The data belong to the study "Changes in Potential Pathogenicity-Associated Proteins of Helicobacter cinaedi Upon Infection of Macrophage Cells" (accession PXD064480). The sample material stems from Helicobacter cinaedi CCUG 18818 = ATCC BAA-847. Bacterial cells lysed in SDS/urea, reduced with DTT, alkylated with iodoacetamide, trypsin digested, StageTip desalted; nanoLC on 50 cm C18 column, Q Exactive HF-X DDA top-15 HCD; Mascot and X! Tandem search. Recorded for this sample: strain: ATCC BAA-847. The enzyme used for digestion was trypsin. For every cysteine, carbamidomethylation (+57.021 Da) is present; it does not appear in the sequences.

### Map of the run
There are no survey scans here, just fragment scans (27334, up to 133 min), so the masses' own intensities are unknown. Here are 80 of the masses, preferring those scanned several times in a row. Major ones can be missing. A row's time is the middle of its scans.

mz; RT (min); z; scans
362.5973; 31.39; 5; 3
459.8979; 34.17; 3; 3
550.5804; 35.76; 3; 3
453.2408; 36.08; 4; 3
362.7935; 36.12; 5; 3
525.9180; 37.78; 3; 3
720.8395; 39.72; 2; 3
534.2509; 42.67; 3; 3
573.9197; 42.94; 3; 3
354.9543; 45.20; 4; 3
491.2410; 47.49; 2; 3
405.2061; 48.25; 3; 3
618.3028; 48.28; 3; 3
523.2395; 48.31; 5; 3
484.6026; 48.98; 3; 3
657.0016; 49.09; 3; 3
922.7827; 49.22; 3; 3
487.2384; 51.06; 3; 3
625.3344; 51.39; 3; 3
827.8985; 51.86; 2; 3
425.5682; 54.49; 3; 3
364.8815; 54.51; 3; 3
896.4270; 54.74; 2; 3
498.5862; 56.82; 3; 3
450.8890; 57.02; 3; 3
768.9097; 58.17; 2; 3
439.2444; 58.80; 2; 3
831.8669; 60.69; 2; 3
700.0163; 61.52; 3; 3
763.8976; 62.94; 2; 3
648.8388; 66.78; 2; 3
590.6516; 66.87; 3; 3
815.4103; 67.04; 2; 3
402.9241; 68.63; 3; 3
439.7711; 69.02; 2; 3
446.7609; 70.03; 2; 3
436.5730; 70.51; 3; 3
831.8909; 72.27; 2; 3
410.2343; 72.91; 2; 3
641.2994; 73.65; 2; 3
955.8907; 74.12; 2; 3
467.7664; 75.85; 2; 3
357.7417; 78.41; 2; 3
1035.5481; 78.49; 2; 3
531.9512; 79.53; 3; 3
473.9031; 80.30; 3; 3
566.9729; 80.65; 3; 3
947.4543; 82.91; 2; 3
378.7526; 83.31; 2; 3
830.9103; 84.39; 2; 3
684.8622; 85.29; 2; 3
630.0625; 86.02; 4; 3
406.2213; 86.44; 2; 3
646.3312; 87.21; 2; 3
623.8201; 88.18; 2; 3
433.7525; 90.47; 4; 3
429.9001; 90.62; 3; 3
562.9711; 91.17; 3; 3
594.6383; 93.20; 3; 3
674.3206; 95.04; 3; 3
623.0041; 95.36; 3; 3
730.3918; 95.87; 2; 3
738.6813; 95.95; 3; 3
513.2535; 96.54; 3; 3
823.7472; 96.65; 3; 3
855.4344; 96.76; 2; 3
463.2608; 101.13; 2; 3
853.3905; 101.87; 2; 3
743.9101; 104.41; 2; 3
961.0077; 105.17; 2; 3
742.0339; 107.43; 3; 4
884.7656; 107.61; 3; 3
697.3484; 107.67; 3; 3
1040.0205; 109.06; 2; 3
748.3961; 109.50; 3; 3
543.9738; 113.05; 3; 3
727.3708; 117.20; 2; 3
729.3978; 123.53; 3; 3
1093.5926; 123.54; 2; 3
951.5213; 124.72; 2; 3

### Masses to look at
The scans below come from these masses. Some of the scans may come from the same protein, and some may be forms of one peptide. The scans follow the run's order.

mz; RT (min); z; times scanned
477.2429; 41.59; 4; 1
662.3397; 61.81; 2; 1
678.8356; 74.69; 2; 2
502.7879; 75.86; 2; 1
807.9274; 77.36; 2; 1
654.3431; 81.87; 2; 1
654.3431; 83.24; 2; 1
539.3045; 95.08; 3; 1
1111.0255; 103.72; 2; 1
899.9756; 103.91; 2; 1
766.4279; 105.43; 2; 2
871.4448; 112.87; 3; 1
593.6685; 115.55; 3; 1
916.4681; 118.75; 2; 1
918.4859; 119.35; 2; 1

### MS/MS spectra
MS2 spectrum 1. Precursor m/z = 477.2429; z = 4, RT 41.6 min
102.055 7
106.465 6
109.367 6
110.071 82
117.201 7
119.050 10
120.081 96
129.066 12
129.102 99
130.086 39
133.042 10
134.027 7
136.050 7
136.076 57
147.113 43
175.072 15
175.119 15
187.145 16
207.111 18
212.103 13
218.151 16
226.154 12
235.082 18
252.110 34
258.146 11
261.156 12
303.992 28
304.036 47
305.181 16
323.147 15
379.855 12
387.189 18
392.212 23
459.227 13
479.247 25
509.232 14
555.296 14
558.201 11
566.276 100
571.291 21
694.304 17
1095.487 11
Annotated peaks: 147.113 = y1 +K; 218.151 = y2 +A; 305.181 = y3 +S; 392.212 = y4 +S; 479.247 = y5 +S; 566.276 = y6 +S; 252.110 = b2 +NH; 323.147 = b3 +A; 129.102 = y1-18; 130.086 = y1-17; 235.082 = b2-17; 175.072 = int SS; 258.146 = int KE; 102.055 = imm E; 110.071 = imm H; 120.081 = imm F; 136.076 = imm Y
Rank 1: NHAIHKEYFSISSSSAK
Conf.: 0.99
Other candidates: none in contention
From: S-adenosylmethionine:tRNA ribosyltransferase-isomerase (queA, A0AAI8MPA3)

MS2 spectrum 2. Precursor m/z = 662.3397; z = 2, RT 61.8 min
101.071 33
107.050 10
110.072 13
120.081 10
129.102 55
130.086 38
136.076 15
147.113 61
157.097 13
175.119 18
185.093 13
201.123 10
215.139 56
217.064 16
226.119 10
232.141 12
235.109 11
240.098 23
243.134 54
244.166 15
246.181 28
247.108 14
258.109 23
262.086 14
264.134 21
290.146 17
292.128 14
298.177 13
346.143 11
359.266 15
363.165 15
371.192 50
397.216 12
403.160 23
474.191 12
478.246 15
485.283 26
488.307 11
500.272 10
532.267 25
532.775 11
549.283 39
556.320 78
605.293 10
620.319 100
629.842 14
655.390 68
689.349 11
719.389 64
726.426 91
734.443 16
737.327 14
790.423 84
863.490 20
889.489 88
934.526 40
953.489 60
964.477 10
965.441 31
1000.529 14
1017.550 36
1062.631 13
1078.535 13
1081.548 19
Annotated peaks: 175.119 = y1 +R; 232.141 = y2 +G; 478.246 = y4 +M[Oxidation]V; 549.283 = y5 +A; 620.319 = y6 +A; 719.389 = y7 +V; 790.423 = y8 +A; 953.489 = y9 +Y; 1081.548 = y10 +Q; 243.134 = b2 +IE; 371.192 = b3 +Q; 605.293 = b5 +YA; 485.283 = y5-64; 556.320 = y6-64; 655.390 = y7-64; 726.426 = y8-64; 889.489 = y9-64; 1017.550 = y10-64; 215.139 = a2; 363.165 = int QYA; 101.071 = imm Q; 136.076 = imm Y
Rank 1: IEQYAVAAM[Oxidation]VGR
Conf.: 0.99
Other candidates: none in contention
From: L-lactate permease (lldP, A0AAI8QG37)
Likely also present: M[Oxidation]NKAEFVELVK (2+, m/z 662.35): 147.113 = y1; 246.181 = y2; 262.086 = b2; 359.266 = y3; 488.307 = y4; 734.443 = y6; 737.327 = b6; 863.490 = y7; 934.526 = y8; 965.441 = b8

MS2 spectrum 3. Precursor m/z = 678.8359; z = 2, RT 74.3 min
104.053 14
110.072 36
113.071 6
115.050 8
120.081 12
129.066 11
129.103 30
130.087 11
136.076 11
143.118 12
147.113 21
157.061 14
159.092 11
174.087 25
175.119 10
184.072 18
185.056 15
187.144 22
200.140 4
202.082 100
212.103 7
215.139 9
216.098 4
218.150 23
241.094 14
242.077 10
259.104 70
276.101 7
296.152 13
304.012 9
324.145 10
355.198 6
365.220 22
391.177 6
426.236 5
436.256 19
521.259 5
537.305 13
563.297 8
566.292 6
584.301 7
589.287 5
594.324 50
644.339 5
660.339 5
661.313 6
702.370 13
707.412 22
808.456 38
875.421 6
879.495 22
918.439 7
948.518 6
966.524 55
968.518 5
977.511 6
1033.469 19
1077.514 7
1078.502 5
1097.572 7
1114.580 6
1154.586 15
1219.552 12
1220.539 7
Annotated peaks: 147.113 = y1 +K; 218.150 = y2 +A; 365.220 = y3 +F; 436.256 = y4 +A; 537.305 = y5 +T; 594.324 = y6 +G; 707.412 = y7 +L; 808.456 = y8 +T; 879.495 = y9 +A; 966.524 = y10 +S; 1097.572 = y11 +M; 1154.586 = y12 +G; 202.082 = b2 +NS; 259.104 = b3 +G; 129.103 = y1-18; 130.087 = y1-17; 200.140 = y2-18; 948.518 = y10-18; 184.072 = b2-18; 185.056 = b2-17; 241.094 = b3-18; 242.077 = b3-17; 174.087 = a2; 187.144 = int TL-28; 215.139 = int TL; 276.101 = int SGM; 104.053 = imm M; 120.081 = imm F
Rank 1: NSGMSATLGTAFAK picked at isotope +1
Conf.: 0.99
Other candidates: none in contention
From: L-lactate permease (lldP, A0AAI8QG37)

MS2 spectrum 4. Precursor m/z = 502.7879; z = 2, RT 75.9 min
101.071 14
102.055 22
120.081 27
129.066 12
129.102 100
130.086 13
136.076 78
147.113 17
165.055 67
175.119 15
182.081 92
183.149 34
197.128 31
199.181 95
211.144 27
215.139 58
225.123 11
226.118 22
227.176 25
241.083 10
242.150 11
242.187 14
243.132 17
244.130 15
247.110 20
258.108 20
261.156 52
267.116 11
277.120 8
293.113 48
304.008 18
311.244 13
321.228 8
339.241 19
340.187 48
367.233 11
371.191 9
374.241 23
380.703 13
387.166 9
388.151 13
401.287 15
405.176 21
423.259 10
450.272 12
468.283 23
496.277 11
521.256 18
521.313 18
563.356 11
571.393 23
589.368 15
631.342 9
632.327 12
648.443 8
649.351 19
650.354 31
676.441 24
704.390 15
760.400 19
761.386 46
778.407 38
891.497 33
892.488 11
Annotated peaks: -
Rank 1: unknown

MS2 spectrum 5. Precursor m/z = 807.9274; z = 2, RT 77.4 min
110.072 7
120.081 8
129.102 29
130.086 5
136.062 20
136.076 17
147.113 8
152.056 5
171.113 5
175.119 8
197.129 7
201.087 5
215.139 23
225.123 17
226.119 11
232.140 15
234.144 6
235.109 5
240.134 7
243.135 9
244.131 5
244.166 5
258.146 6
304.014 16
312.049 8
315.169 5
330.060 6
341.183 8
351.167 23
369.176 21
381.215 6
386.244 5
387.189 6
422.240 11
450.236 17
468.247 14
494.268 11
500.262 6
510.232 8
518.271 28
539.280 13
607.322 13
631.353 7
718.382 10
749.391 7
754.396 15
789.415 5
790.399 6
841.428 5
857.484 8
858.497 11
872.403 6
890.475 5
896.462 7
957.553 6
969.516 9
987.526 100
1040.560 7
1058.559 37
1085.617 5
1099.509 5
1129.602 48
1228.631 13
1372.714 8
Annotated peaks: 147.113 = y1 +K; 234.144 = y2 +S; 381.215 = y3 +F; 518.271 = y4 +H; 631.353 = y5 +L; 718.382 = y6 +S; 789.415 = y7 +A; 890.475 = y8 +T; 987.526 = y9 +P; 494.268 = y9^2+; 1058.559 = y10 +A; 1129.602 = y11 +A; 1372.714 = y14 +GSV; 243.135 = b2 +EL; 387.189 = b4 +GS; 129.102 = y1-18; 130.086 = y1-17; 500.262 = y4-18; 969.516 = y9-18; 1040.560 = y10-18; 225.123 = b2-18; 369.176 = b4-18; 468.247 = b5-18; 539.280 = b6-18; 215.139 = a2; 171.113 = int LG; 226.119 = int GSV-18; 235.109 = int FS; 240.134 = int AAP; 244.131 = int GSV; 258.146 = int LGS; 315.169 = int GSVA; 341.183 = int AAPT; 607.322 = int PTASLH; 110.072 = imm H; 120.081 = imm F
Rank 1: ELGSVAAPTASLHFSK
Conf.: 0.99
Other candidates: none in contention
From: S-adenosylmethionine:tRNA ribosyltransferase-isomerase (queA, A0AAI8MPA3)

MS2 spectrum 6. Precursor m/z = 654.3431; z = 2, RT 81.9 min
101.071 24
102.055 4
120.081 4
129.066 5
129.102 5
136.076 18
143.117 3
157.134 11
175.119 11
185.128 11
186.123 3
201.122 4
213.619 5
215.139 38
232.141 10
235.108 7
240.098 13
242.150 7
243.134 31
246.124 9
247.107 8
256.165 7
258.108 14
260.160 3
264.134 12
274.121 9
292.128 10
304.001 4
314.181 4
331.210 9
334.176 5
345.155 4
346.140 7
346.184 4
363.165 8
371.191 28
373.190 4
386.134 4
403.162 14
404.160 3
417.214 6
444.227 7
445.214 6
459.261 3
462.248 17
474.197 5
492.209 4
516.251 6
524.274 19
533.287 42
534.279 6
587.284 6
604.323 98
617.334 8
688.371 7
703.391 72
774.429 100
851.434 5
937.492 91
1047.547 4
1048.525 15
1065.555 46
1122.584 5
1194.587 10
Compared with scan 2, the neutral mass is about 15.99 Da lighter. Recurring here: that scan's b2, b3, y1 and y2. Shifted by that mass: scan 2's y4 to 462.248, y5 to 533.287, y6 to 604.323, y7 to 703.391, y8 to 774.429.
Annotated peaks: 175.119 = y1 +R; 232.141 = y2 +G; 331.210 = y3 +V; 462.248 = y4 +M; 533.287 = y5 +A; 604.323 = y6 +A; 703.391 = y7 +V; 774.429 = y8 +A; 937.492 = y9 +Y; 1065.555 = y10 +Q; 1194.587 = y11 +E; 243.134 = b2 +IE; 371.191 = b3 +Q; 314.181 = y3-17; 1048.525 = y10-17; 516.251 = b4-18; 587.284 = b5-18; 215.139 = a2; 235.108 = int YA; 240.098 = int EQ-18; 242.150 = int AVA; 258.108 = int EQ; 264.134 = int QY-28; 274.121 = int AAM; 292.128 = int QY; 334.176 = int YAV; 363.165 = int QYA; 373.190 = int VAAM; 492.209 = int EQYA; 101.071 = imm Q; 102.055 = imm E; 136.076 = imm Y
Rank 1: IEQYAVAAMVGR
Conf.: 0.99
Other candidates: none in contention
From: L-lactate permease (lldP, A0AAI8QG37)

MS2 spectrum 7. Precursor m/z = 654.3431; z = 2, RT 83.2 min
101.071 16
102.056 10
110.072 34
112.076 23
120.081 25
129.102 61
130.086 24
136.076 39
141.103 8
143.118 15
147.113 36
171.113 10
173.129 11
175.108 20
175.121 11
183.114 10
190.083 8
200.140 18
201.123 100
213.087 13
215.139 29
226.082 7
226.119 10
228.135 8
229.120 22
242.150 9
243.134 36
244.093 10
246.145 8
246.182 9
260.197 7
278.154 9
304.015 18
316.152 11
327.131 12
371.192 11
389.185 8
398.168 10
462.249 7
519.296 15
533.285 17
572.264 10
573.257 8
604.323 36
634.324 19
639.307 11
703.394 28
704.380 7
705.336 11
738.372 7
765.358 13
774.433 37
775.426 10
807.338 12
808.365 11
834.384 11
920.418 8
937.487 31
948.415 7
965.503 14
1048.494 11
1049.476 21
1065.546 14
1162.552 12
The same precursor as scan 6. Recurring here: that scan's y1, y4, y5, y6, y7, y8, y9 and y10.
Annotated peaks: 175.121 = y1 +R; 462.249 = y4 +MVG; 533.285 = y5 +A; 604.323 = y6 +A; 703.394 = y7 +V; 774.433 = y8 +A; 937.487 = y9 +Y; 1065.546 = y10 +Q; 243.134 = b2 +IE; 371.192 = b3 +Q; 215.139 = a2; 242.150 = int AVA; 101.071 = imm Q; 102.056 = imm E; 136.076 = imm Y
Rank 1: IEQYAVAAMVGR
Conf.: 0.99
Other candidates: none in contention
From: L-lactate permease (lldP, A0AAI8QG37)

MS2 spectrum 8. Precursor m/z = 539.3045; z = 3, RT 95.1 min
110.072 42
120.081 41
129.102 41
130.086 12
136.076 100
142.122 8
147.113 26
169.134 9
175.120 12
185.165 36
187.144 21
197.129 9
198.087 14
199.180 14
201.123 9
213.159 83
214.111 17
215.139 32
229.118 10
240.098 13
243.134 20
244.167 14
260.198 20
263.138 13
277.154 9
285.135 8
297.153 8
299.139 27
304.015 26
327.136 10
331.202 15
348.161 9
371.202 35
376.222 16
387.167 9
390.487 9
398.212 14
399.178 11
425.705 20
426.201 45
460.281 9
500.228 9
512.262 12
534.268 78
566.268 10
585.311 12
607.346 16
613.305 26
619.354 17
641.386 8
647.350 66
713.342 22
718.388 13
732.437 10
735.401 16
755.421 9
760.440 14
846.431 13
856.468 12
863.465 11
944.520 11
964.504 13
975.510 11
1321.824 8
Annotated peaks: 147.113 = y1 +K; 244.167 = y2 +P; 641.386 = y5 +FHL; 755.421 = y6 +N; 856.468 = y7 +T; 371.202 = b3 +RVD; 534.268 = b4 +Y; 647.350 = b5 +L; 760.440 = b6 +L; 735.401 = b12^2+; 129.102 = y1-18; 130.086 = y1-17; 619.354 = a5; 732.437 = a6; 399.178 = int NFH; 500.228 = int TNFH; 512.262 = int NFHL; 110.072 = imm H; 120.081 = imm F; 136.076 = imm Y
Rank 1: RVDYLLTNFHLPK
Conf.: 0.99
Other candidates: none in contention
From: S-adenosylmethionine:tRNA ribosyltransferase-isomerase (queA, A0AAI8MPA3)

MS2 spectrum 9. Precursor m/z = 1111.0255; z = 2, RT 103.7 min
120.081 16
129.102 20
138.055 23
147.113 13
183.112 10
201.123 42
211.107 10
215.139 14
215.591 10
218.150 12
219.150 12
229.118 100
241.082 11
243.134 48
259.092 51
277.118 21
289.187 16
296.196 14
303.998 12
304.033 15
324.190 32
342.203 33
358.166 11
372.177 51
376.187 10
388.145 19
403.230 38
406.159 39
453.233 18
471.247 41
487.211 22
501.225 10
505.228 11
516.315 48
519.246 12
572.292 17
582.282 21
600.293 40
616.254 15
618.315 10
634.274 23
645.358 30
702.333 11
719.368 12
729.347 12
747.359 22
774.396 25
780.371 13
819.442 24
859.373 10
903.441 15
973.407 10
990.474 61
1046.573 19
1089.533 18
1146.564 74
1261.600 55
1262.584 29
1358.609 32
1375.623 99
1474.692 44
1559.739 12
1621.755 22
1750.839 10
Annotated peaks: -
Rank 1: none found

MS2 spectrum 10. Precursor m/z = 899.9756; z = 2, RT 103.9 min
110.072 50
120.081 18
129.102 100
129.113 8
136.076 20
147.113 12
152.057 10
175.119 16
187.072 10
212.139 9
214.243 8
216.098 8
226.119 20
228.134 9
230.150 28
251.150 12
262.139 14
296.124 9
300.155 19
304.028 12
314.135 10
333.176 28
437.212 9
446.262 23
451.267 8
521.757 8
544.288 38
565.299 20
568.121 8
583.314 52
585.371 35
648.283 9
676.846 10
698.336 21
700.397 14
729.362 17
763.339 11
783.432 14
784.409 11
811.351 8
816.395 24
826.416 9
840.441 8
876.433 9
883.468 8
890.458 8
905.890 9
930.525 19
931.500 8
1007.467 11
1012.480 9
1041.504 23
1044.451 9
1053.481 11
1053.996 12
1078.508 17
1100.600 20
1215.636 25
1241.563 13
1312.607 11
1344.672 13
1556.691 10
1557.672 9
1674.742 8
Annotated peaks: -
Rank 1: no peptide assigned

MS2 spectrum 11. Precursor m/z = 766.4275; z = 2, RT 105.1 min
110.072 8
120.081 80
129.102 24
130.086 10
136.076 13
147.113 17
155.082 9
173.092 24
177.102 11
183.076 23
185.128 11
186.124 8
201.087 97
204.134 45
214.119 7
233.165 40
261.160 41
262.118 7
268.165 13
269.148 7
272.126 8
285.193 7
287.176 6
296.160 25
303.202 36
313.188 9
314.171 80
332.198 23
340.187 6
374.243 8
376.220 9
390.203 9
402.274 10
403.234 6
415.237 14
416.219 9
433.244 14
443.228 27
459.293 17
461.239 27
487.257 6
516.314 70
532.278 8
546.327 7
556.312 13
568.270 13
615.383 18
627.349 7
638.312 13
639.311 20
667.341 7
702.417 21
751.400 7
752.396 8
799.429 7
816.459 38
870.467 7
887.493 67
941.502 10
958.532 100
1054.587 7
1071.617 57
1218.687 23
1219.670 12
Annotated peaks: 147.113 = y1 +K; 204.134 = y2 +G; 303.202 = y3 +V; 402.274 = y4 +V; 459.293 = y5 +G; 516.314 = y6 +G; 615.383 = y7 +V; 702.417 = y8 +S; 816.459 = y9 +N; 887.493 = y10 +A; 958.532 = y11 +A; 1071.617 = y12 +L; 1218.687 = y13 +F; 201.087 = b2 +EA; 314.171 = b3 +L; 461.239 = b4 +F; 129.102 = y1-18; 130.086 = y1-17; 186.124 = y2-18; 285.193 = y3-18; 799.429 = y9-17; 870.467 = y10-17; 941.502 = y11-17; 1054.587 = y12-17; 183.076 = b2-18; 296.160 = b3-18; 443.228 = b4-18; 556.312 = b5-18; 627.349 = b6-18; 173.092 = a2; 433.244 = a4; 185.128 = int AL; 214.119 = int VGG; 233.165 = int LF-28; 261.160 = int LF; 313.188 = int VGGV; 332.198 = int ALF; 374.243 = int LFL; 403.234 = int FLAA; 120.081 = imm F
Rank 1: EALFLAANSVGGVVGK
Conf.: 0.99
Other candidates: none in contention
From: L-lactate permease (lldP, A0AAI8QG37)

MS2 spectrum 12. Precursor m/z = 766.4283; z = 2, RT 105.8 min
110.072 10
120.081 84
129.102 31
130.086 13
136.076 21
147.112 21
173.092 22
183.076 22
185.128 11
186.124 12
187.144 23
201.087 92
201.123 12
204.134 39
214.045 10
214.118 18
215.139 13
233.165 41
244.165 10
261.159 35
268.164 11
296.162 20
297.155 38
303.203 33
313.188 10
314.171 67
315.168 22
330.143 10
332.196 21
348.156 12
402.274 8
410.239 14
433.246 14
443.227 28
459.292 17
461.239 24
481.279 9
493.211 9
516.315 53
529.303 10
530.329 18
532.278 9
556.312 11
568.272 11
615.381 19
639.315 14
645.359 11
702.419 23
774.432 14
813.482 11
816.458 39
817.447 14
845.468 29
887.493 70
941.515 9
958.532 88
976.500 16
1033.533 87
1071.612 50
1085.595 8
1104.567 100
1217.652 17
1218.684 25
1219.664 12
The same precursor as scan 11. The peaks in common include that scan's y6, y7, y8, y9, y10, y11, y12 and y13.
Annotated peaks: 147.112 = y1 +K; 204.134 = y2 +G; 303.203 = y3 +V; 402.274 = y4 +V; 459.292 = y5 +G; 516.315 = y6 +G; 615.381 = y7 +V; 702.419 = y8 +S; 816.458 = y9 +N; 887.493 = y10 +A; 958.532 = y11 +A; 1071.612 = y12 +L; 1218.684 = y13 +F; 201.087 = b2 +EA; 314.171 = b3 +L; 461.239 = b4 +F; 645.359 = b6 +LA; 129.102 = y1-18; 130.086 = y1-17; 186.124 = y2-18; 183.076 = b2-18; 296.162 = b3-18; 443.227 = b4-18; 556.312 = b5-18; 173.092 = a2; 433.246 = a4; 185.128 = int AL; 214.118 = int VGG; 233.165 = int LF-28; 261.159 = int LF; 313.188 = int VGGV; 332.196 = int ALF; 120.081 = imm F
Rank 1: EALFLAANSVGGVVGK
Conf.: 0.99
Other candidates: none in contention
From: L-lactate permease (lldP, A0AAI8QG37)

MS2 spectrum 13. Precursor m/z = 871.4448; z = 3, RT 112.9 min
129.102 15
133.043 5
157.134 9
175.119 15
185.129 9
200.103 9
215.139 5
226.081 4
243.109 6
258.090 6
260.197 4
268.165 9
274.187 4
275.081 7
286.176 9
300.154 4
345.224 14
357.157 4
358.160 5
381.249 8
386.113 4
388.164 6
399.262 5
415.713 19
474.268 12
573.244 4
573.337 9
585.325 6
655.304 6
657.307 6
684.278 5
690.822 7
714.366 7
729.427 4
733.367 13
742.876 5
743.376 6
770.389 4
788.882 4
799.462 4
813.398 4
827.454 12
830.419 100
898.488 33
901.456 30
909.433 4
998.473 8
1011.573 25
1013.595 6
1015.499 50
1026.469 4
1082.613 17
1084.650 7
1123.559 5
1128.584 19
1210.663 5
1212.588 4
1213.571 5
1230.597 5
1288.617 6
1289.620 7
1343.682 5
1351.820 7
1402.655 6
Annotated peaks: 175.119 = y1 +R; 274.187 = y2 +V; 345.224 = y3 +A; 474.268 = y4 +E; 573.337 = y5 +V; 733.367 = y6 +C; 830.419 = y7 +P; 415.713 = y7^2+; 901.456 = y8 +A; 1015.499 = y9 +N; 1128.584 = y10 +L; 1288.617 = y11 +C; 1402.655 = y12 +N; 585.325 = b5; 714.366 = b6 +E; 827.454 = b7 +L; 898.488 = b8 +A; 1011.573 = b9 +L; 1082.613 = b10 +A; 1210.663 = b11 +Q; 742.876 = b13^2+ +NC; 813.398 = y7-17; 998.473 = y9-17; 157.134 = int LA-28; 185.129 = int LA; 200.103 = int AQ; 243.109 = int QN; 258.090 = int PC; 275.081 = int NC; 300.154 = int VEA; 357.157 = int PCV; 358.160 = int LDE; 388.164 = int NCL; 133.043 = imm C(cam); 743.376 = b13^2+ iso1; 1289.620 = y11 iso1
Rank 1: KLDLDELALAQNCLNAPCVEAVR
Conf.: 0.99
Other candidates: none in contention
From: Uncharacterized protein (HCBAA847_0884, A0AAI8MNE9)

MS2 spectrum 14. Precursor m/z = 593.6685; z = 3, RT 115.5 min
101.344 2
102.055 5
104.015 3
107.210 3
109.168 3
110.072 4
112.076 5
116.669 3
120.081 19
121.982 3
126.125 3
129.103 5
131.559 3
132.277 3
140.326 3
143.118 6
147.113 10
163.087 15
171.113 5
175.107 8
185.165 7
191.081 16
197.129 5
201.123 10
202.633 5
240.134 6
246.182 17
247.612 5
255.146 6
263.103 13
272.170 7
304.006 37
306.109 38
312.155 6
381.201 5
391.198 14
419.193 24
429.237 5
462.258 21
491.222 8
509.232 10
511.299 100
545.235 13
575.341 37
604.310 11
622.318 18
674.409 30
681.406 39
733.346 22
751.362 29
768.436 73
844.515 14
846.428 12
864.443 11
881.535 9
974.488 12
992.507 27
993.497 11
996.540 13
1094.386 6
Annotated peaks: 147.113 = y1 +K; 246.182 = y2 +V; 462.258 = y4 +SE; 575.341 = y5 +L; 674.409 = y6 +V; 844.515 = y8 +GL; 509.232 = b4; 622.318 = b5 +L; 751.362 = b6 +E; 864.443 = b7 +I; 992.507 = b9 +AG; 129.103 = y1-18; 491.222 = b4-18; 604.310 = b5-18; 733.346 = b6-18; 846.428 = b7-18; 974.488 = b9-18; 102.055 = a1; 429.237 = int VLSE; 110.072 = imm H
Rank 1: ELEHLEIAGLVLSEVK
Conf.: 0.99
Other candidates: none in contention
From: Uncharacterized protein (HCBAA847_0884, A0AAI8MNE9)

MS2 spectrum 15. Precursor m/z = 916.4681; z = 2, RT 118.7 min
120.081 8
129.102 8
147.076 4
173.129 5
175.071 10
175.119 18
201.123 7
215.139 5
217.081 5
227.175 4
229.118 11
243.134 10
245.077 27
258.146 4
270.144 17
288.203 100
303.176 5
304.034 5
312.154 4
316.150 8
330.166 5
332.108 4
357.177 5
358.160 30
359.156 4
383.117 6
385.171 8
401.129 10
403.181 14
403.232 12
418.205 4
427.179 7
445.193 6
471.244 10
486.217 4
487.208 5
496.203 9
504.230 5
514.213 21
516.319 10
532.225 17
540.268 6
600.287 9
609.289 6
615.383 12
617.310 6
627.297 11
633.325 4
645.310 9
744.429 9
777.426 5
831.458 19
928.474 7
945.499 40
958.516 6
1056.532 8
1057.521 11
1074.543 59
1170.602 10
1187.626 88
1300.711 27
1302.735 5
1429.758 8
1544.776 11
Annotated peaks: 175.119 = y1 +R; 288.203 = y2 +L; 403.232 = y3 +D; 516.319 = y4 +L; 615.383 = y5 +V; 744.429 = y6 +E; 831.458 = y7 +S; 945.499 = y8 +N; 1074.543 = y9 +E; 1187.626 = y10 +L; 1300.711 = y11 +I; 1429.758 = y12 +E; 1544.776 = y13 +D; 175.071 = b2 +SS; 403.181 = b4 +ID; 532.225 = b5 +E; 645.310 = b6 +I; 928.474 = y8-17; 1056.532 = y9-18; 1057.521 = y9-17; 1170.602 = y10-17; 270.144 = b3-18; 385.171 = b4-18; 514.213 = b5-18; 627.297 = b6-18; 147.076 = a2; 504.230 = a5; 617.310 = a6; 173.129 = int SI-28; 201.123 = int SI; 215.139 = int EI-28; 217.081 = int SE; 227.175 = int IL; 229.118 = int ID; 243.134 = int EI; 245.077 = int DE; 316.150 = int SID; 357.177 = int LEN; 358.160 = int IDE; 445.193 = int SIDE; 471.244 = int IDEI
Rank 1: SSIDEILENSEVLDLR
Conf.: 0.99
Other candidates: none in contention
From: Uncharacterized protein (HCBAA847_0884, A0AAI8MNE9)

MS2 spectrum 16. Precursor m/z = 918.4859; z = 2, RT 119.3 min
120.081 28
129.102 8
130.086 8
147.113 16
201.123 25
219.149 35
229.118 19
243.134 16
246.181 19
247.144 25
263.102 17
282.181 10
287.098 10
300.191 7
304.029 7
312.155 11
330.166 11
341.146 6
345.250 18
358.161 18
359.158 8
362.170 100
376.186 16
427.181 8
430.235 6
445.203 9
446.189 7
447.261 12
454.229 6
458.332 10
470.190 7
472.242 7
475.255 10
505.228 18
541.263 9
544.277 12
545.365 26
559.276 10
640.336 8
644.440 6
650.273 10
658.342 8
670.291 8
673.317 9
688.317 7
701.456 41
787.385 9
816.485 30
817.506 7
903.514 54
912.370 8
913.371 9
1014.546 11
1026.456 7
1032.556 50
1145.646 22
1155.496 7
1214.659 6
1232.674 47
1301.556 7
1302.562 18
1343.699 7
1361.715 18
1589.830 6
Annotated peaks: 147.113 = y1 +K; 246.181 = y2 +V; 345.250 = y3 +V; 458.332 = y4 +L; 545.365 = y5 +S; 644.440 = y6 +V; 701.456 = y7 +G; 816.485 = y8 +N[Deamidated]; 903.514 = y9 +S; 1032.556 = y10 +E; 1145.646 = y11 +L; 1232.674 = y12 +S; 1361.715 = y13 +E; 1589.830 = y15 +DL; 247.144 = b2 +VF; 362.170 = b3 +D; 475.255 = b4 +L; 129.102 = y1-18; 130.086 = y1-17; 1014.546 = y10-18; 1214.659 = y12-18; 1343.699 = y13-18; 673.317 = b6-18; 219.149 = a2; 447.261 = a4; 201.123 = int SL; 229.118 = int DL; 243.134 = int LE; 263.102 = int FD; 282.181 = int VSL-18; 300.191 = int VSL; 312.155 = int LES-18; 330.166 = int LES; 358.161 = int DLE; 359.158 = int SN[Deamidated]GV; 376.186 = int FDL; 505.228 = int FDLE; 120.081 = imm F
Rank 1: VFDLESLESN[Deamidated]GVSLVVK
Conf.: 0.99
Other candidates: none in contention
From: Uncharacterized protein (HCBAA847_0884, A0AAI8MNE9)

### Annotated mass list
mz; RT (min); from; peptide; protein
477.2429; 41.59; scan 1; NHAIHKEYFSISSSSAK; queA
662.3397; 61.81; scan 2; IEQYAVAAM[Oxidation]VGR; lldP
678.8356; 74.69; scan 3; NSGMSATLGTAFAK picked at isotope +1; lldP
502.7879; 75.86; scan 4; unknown; -
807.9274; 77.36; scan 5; ELGSVAAPTASLHFSK; queA
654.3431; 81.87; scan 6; IEQYAVAAMVGR; lldP
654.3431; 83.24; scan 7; IEQYAVAAMVGR; lldP
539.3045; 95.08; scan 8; RVDYLLTNFHLPK; queA
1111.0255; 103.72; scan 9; unknown; -
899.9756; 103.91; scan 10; unknown; -
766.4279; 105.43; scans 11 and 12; EALFLAANSVGGVVGK; lldP
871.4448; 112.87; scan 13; KLDLDELALAQNCLNAPCVEAVR; Uncharacterized protein (A0AAI8MNE9)
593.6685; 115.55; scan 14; ELEHLEIAGLVLSEVK; Uncharacterized protein (A0AAI8MNE9)
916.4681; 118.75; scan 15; SSIDEILENSEVLDLR; Uncharacterized protein (A0AAI8MNE9)
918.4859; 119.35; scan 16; VFDLESLESN[Deamidated]GVSLVVK; Uncharacterized protein (A0AAI8MNE9)

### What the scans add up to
- Scans 1, 5 and 8: 3 peptides of S-adenosylmethionine:tRNA ribosyltransferase-isomerase (queA, A0AAI8MPA3). These scans cover residues 212-227, 261-277 and 321-333 of its 373 residues.
- Scans 2, 3, 6, 7, 11 and 12: 3 peptides of L-lactate permease (lldP, A0AAI8QG37). These scans cover residues 186-197, 415-428 and 473-488 of its 549 residues.
- Scans 13, 14, 15 and 16: 4 peptides of Uncharacterized protein (HCBAA847_0884, A0AAI8MNE9). These scans cover residues 20-36, 62-84, 152-167 and 220-235 of its 249 residues.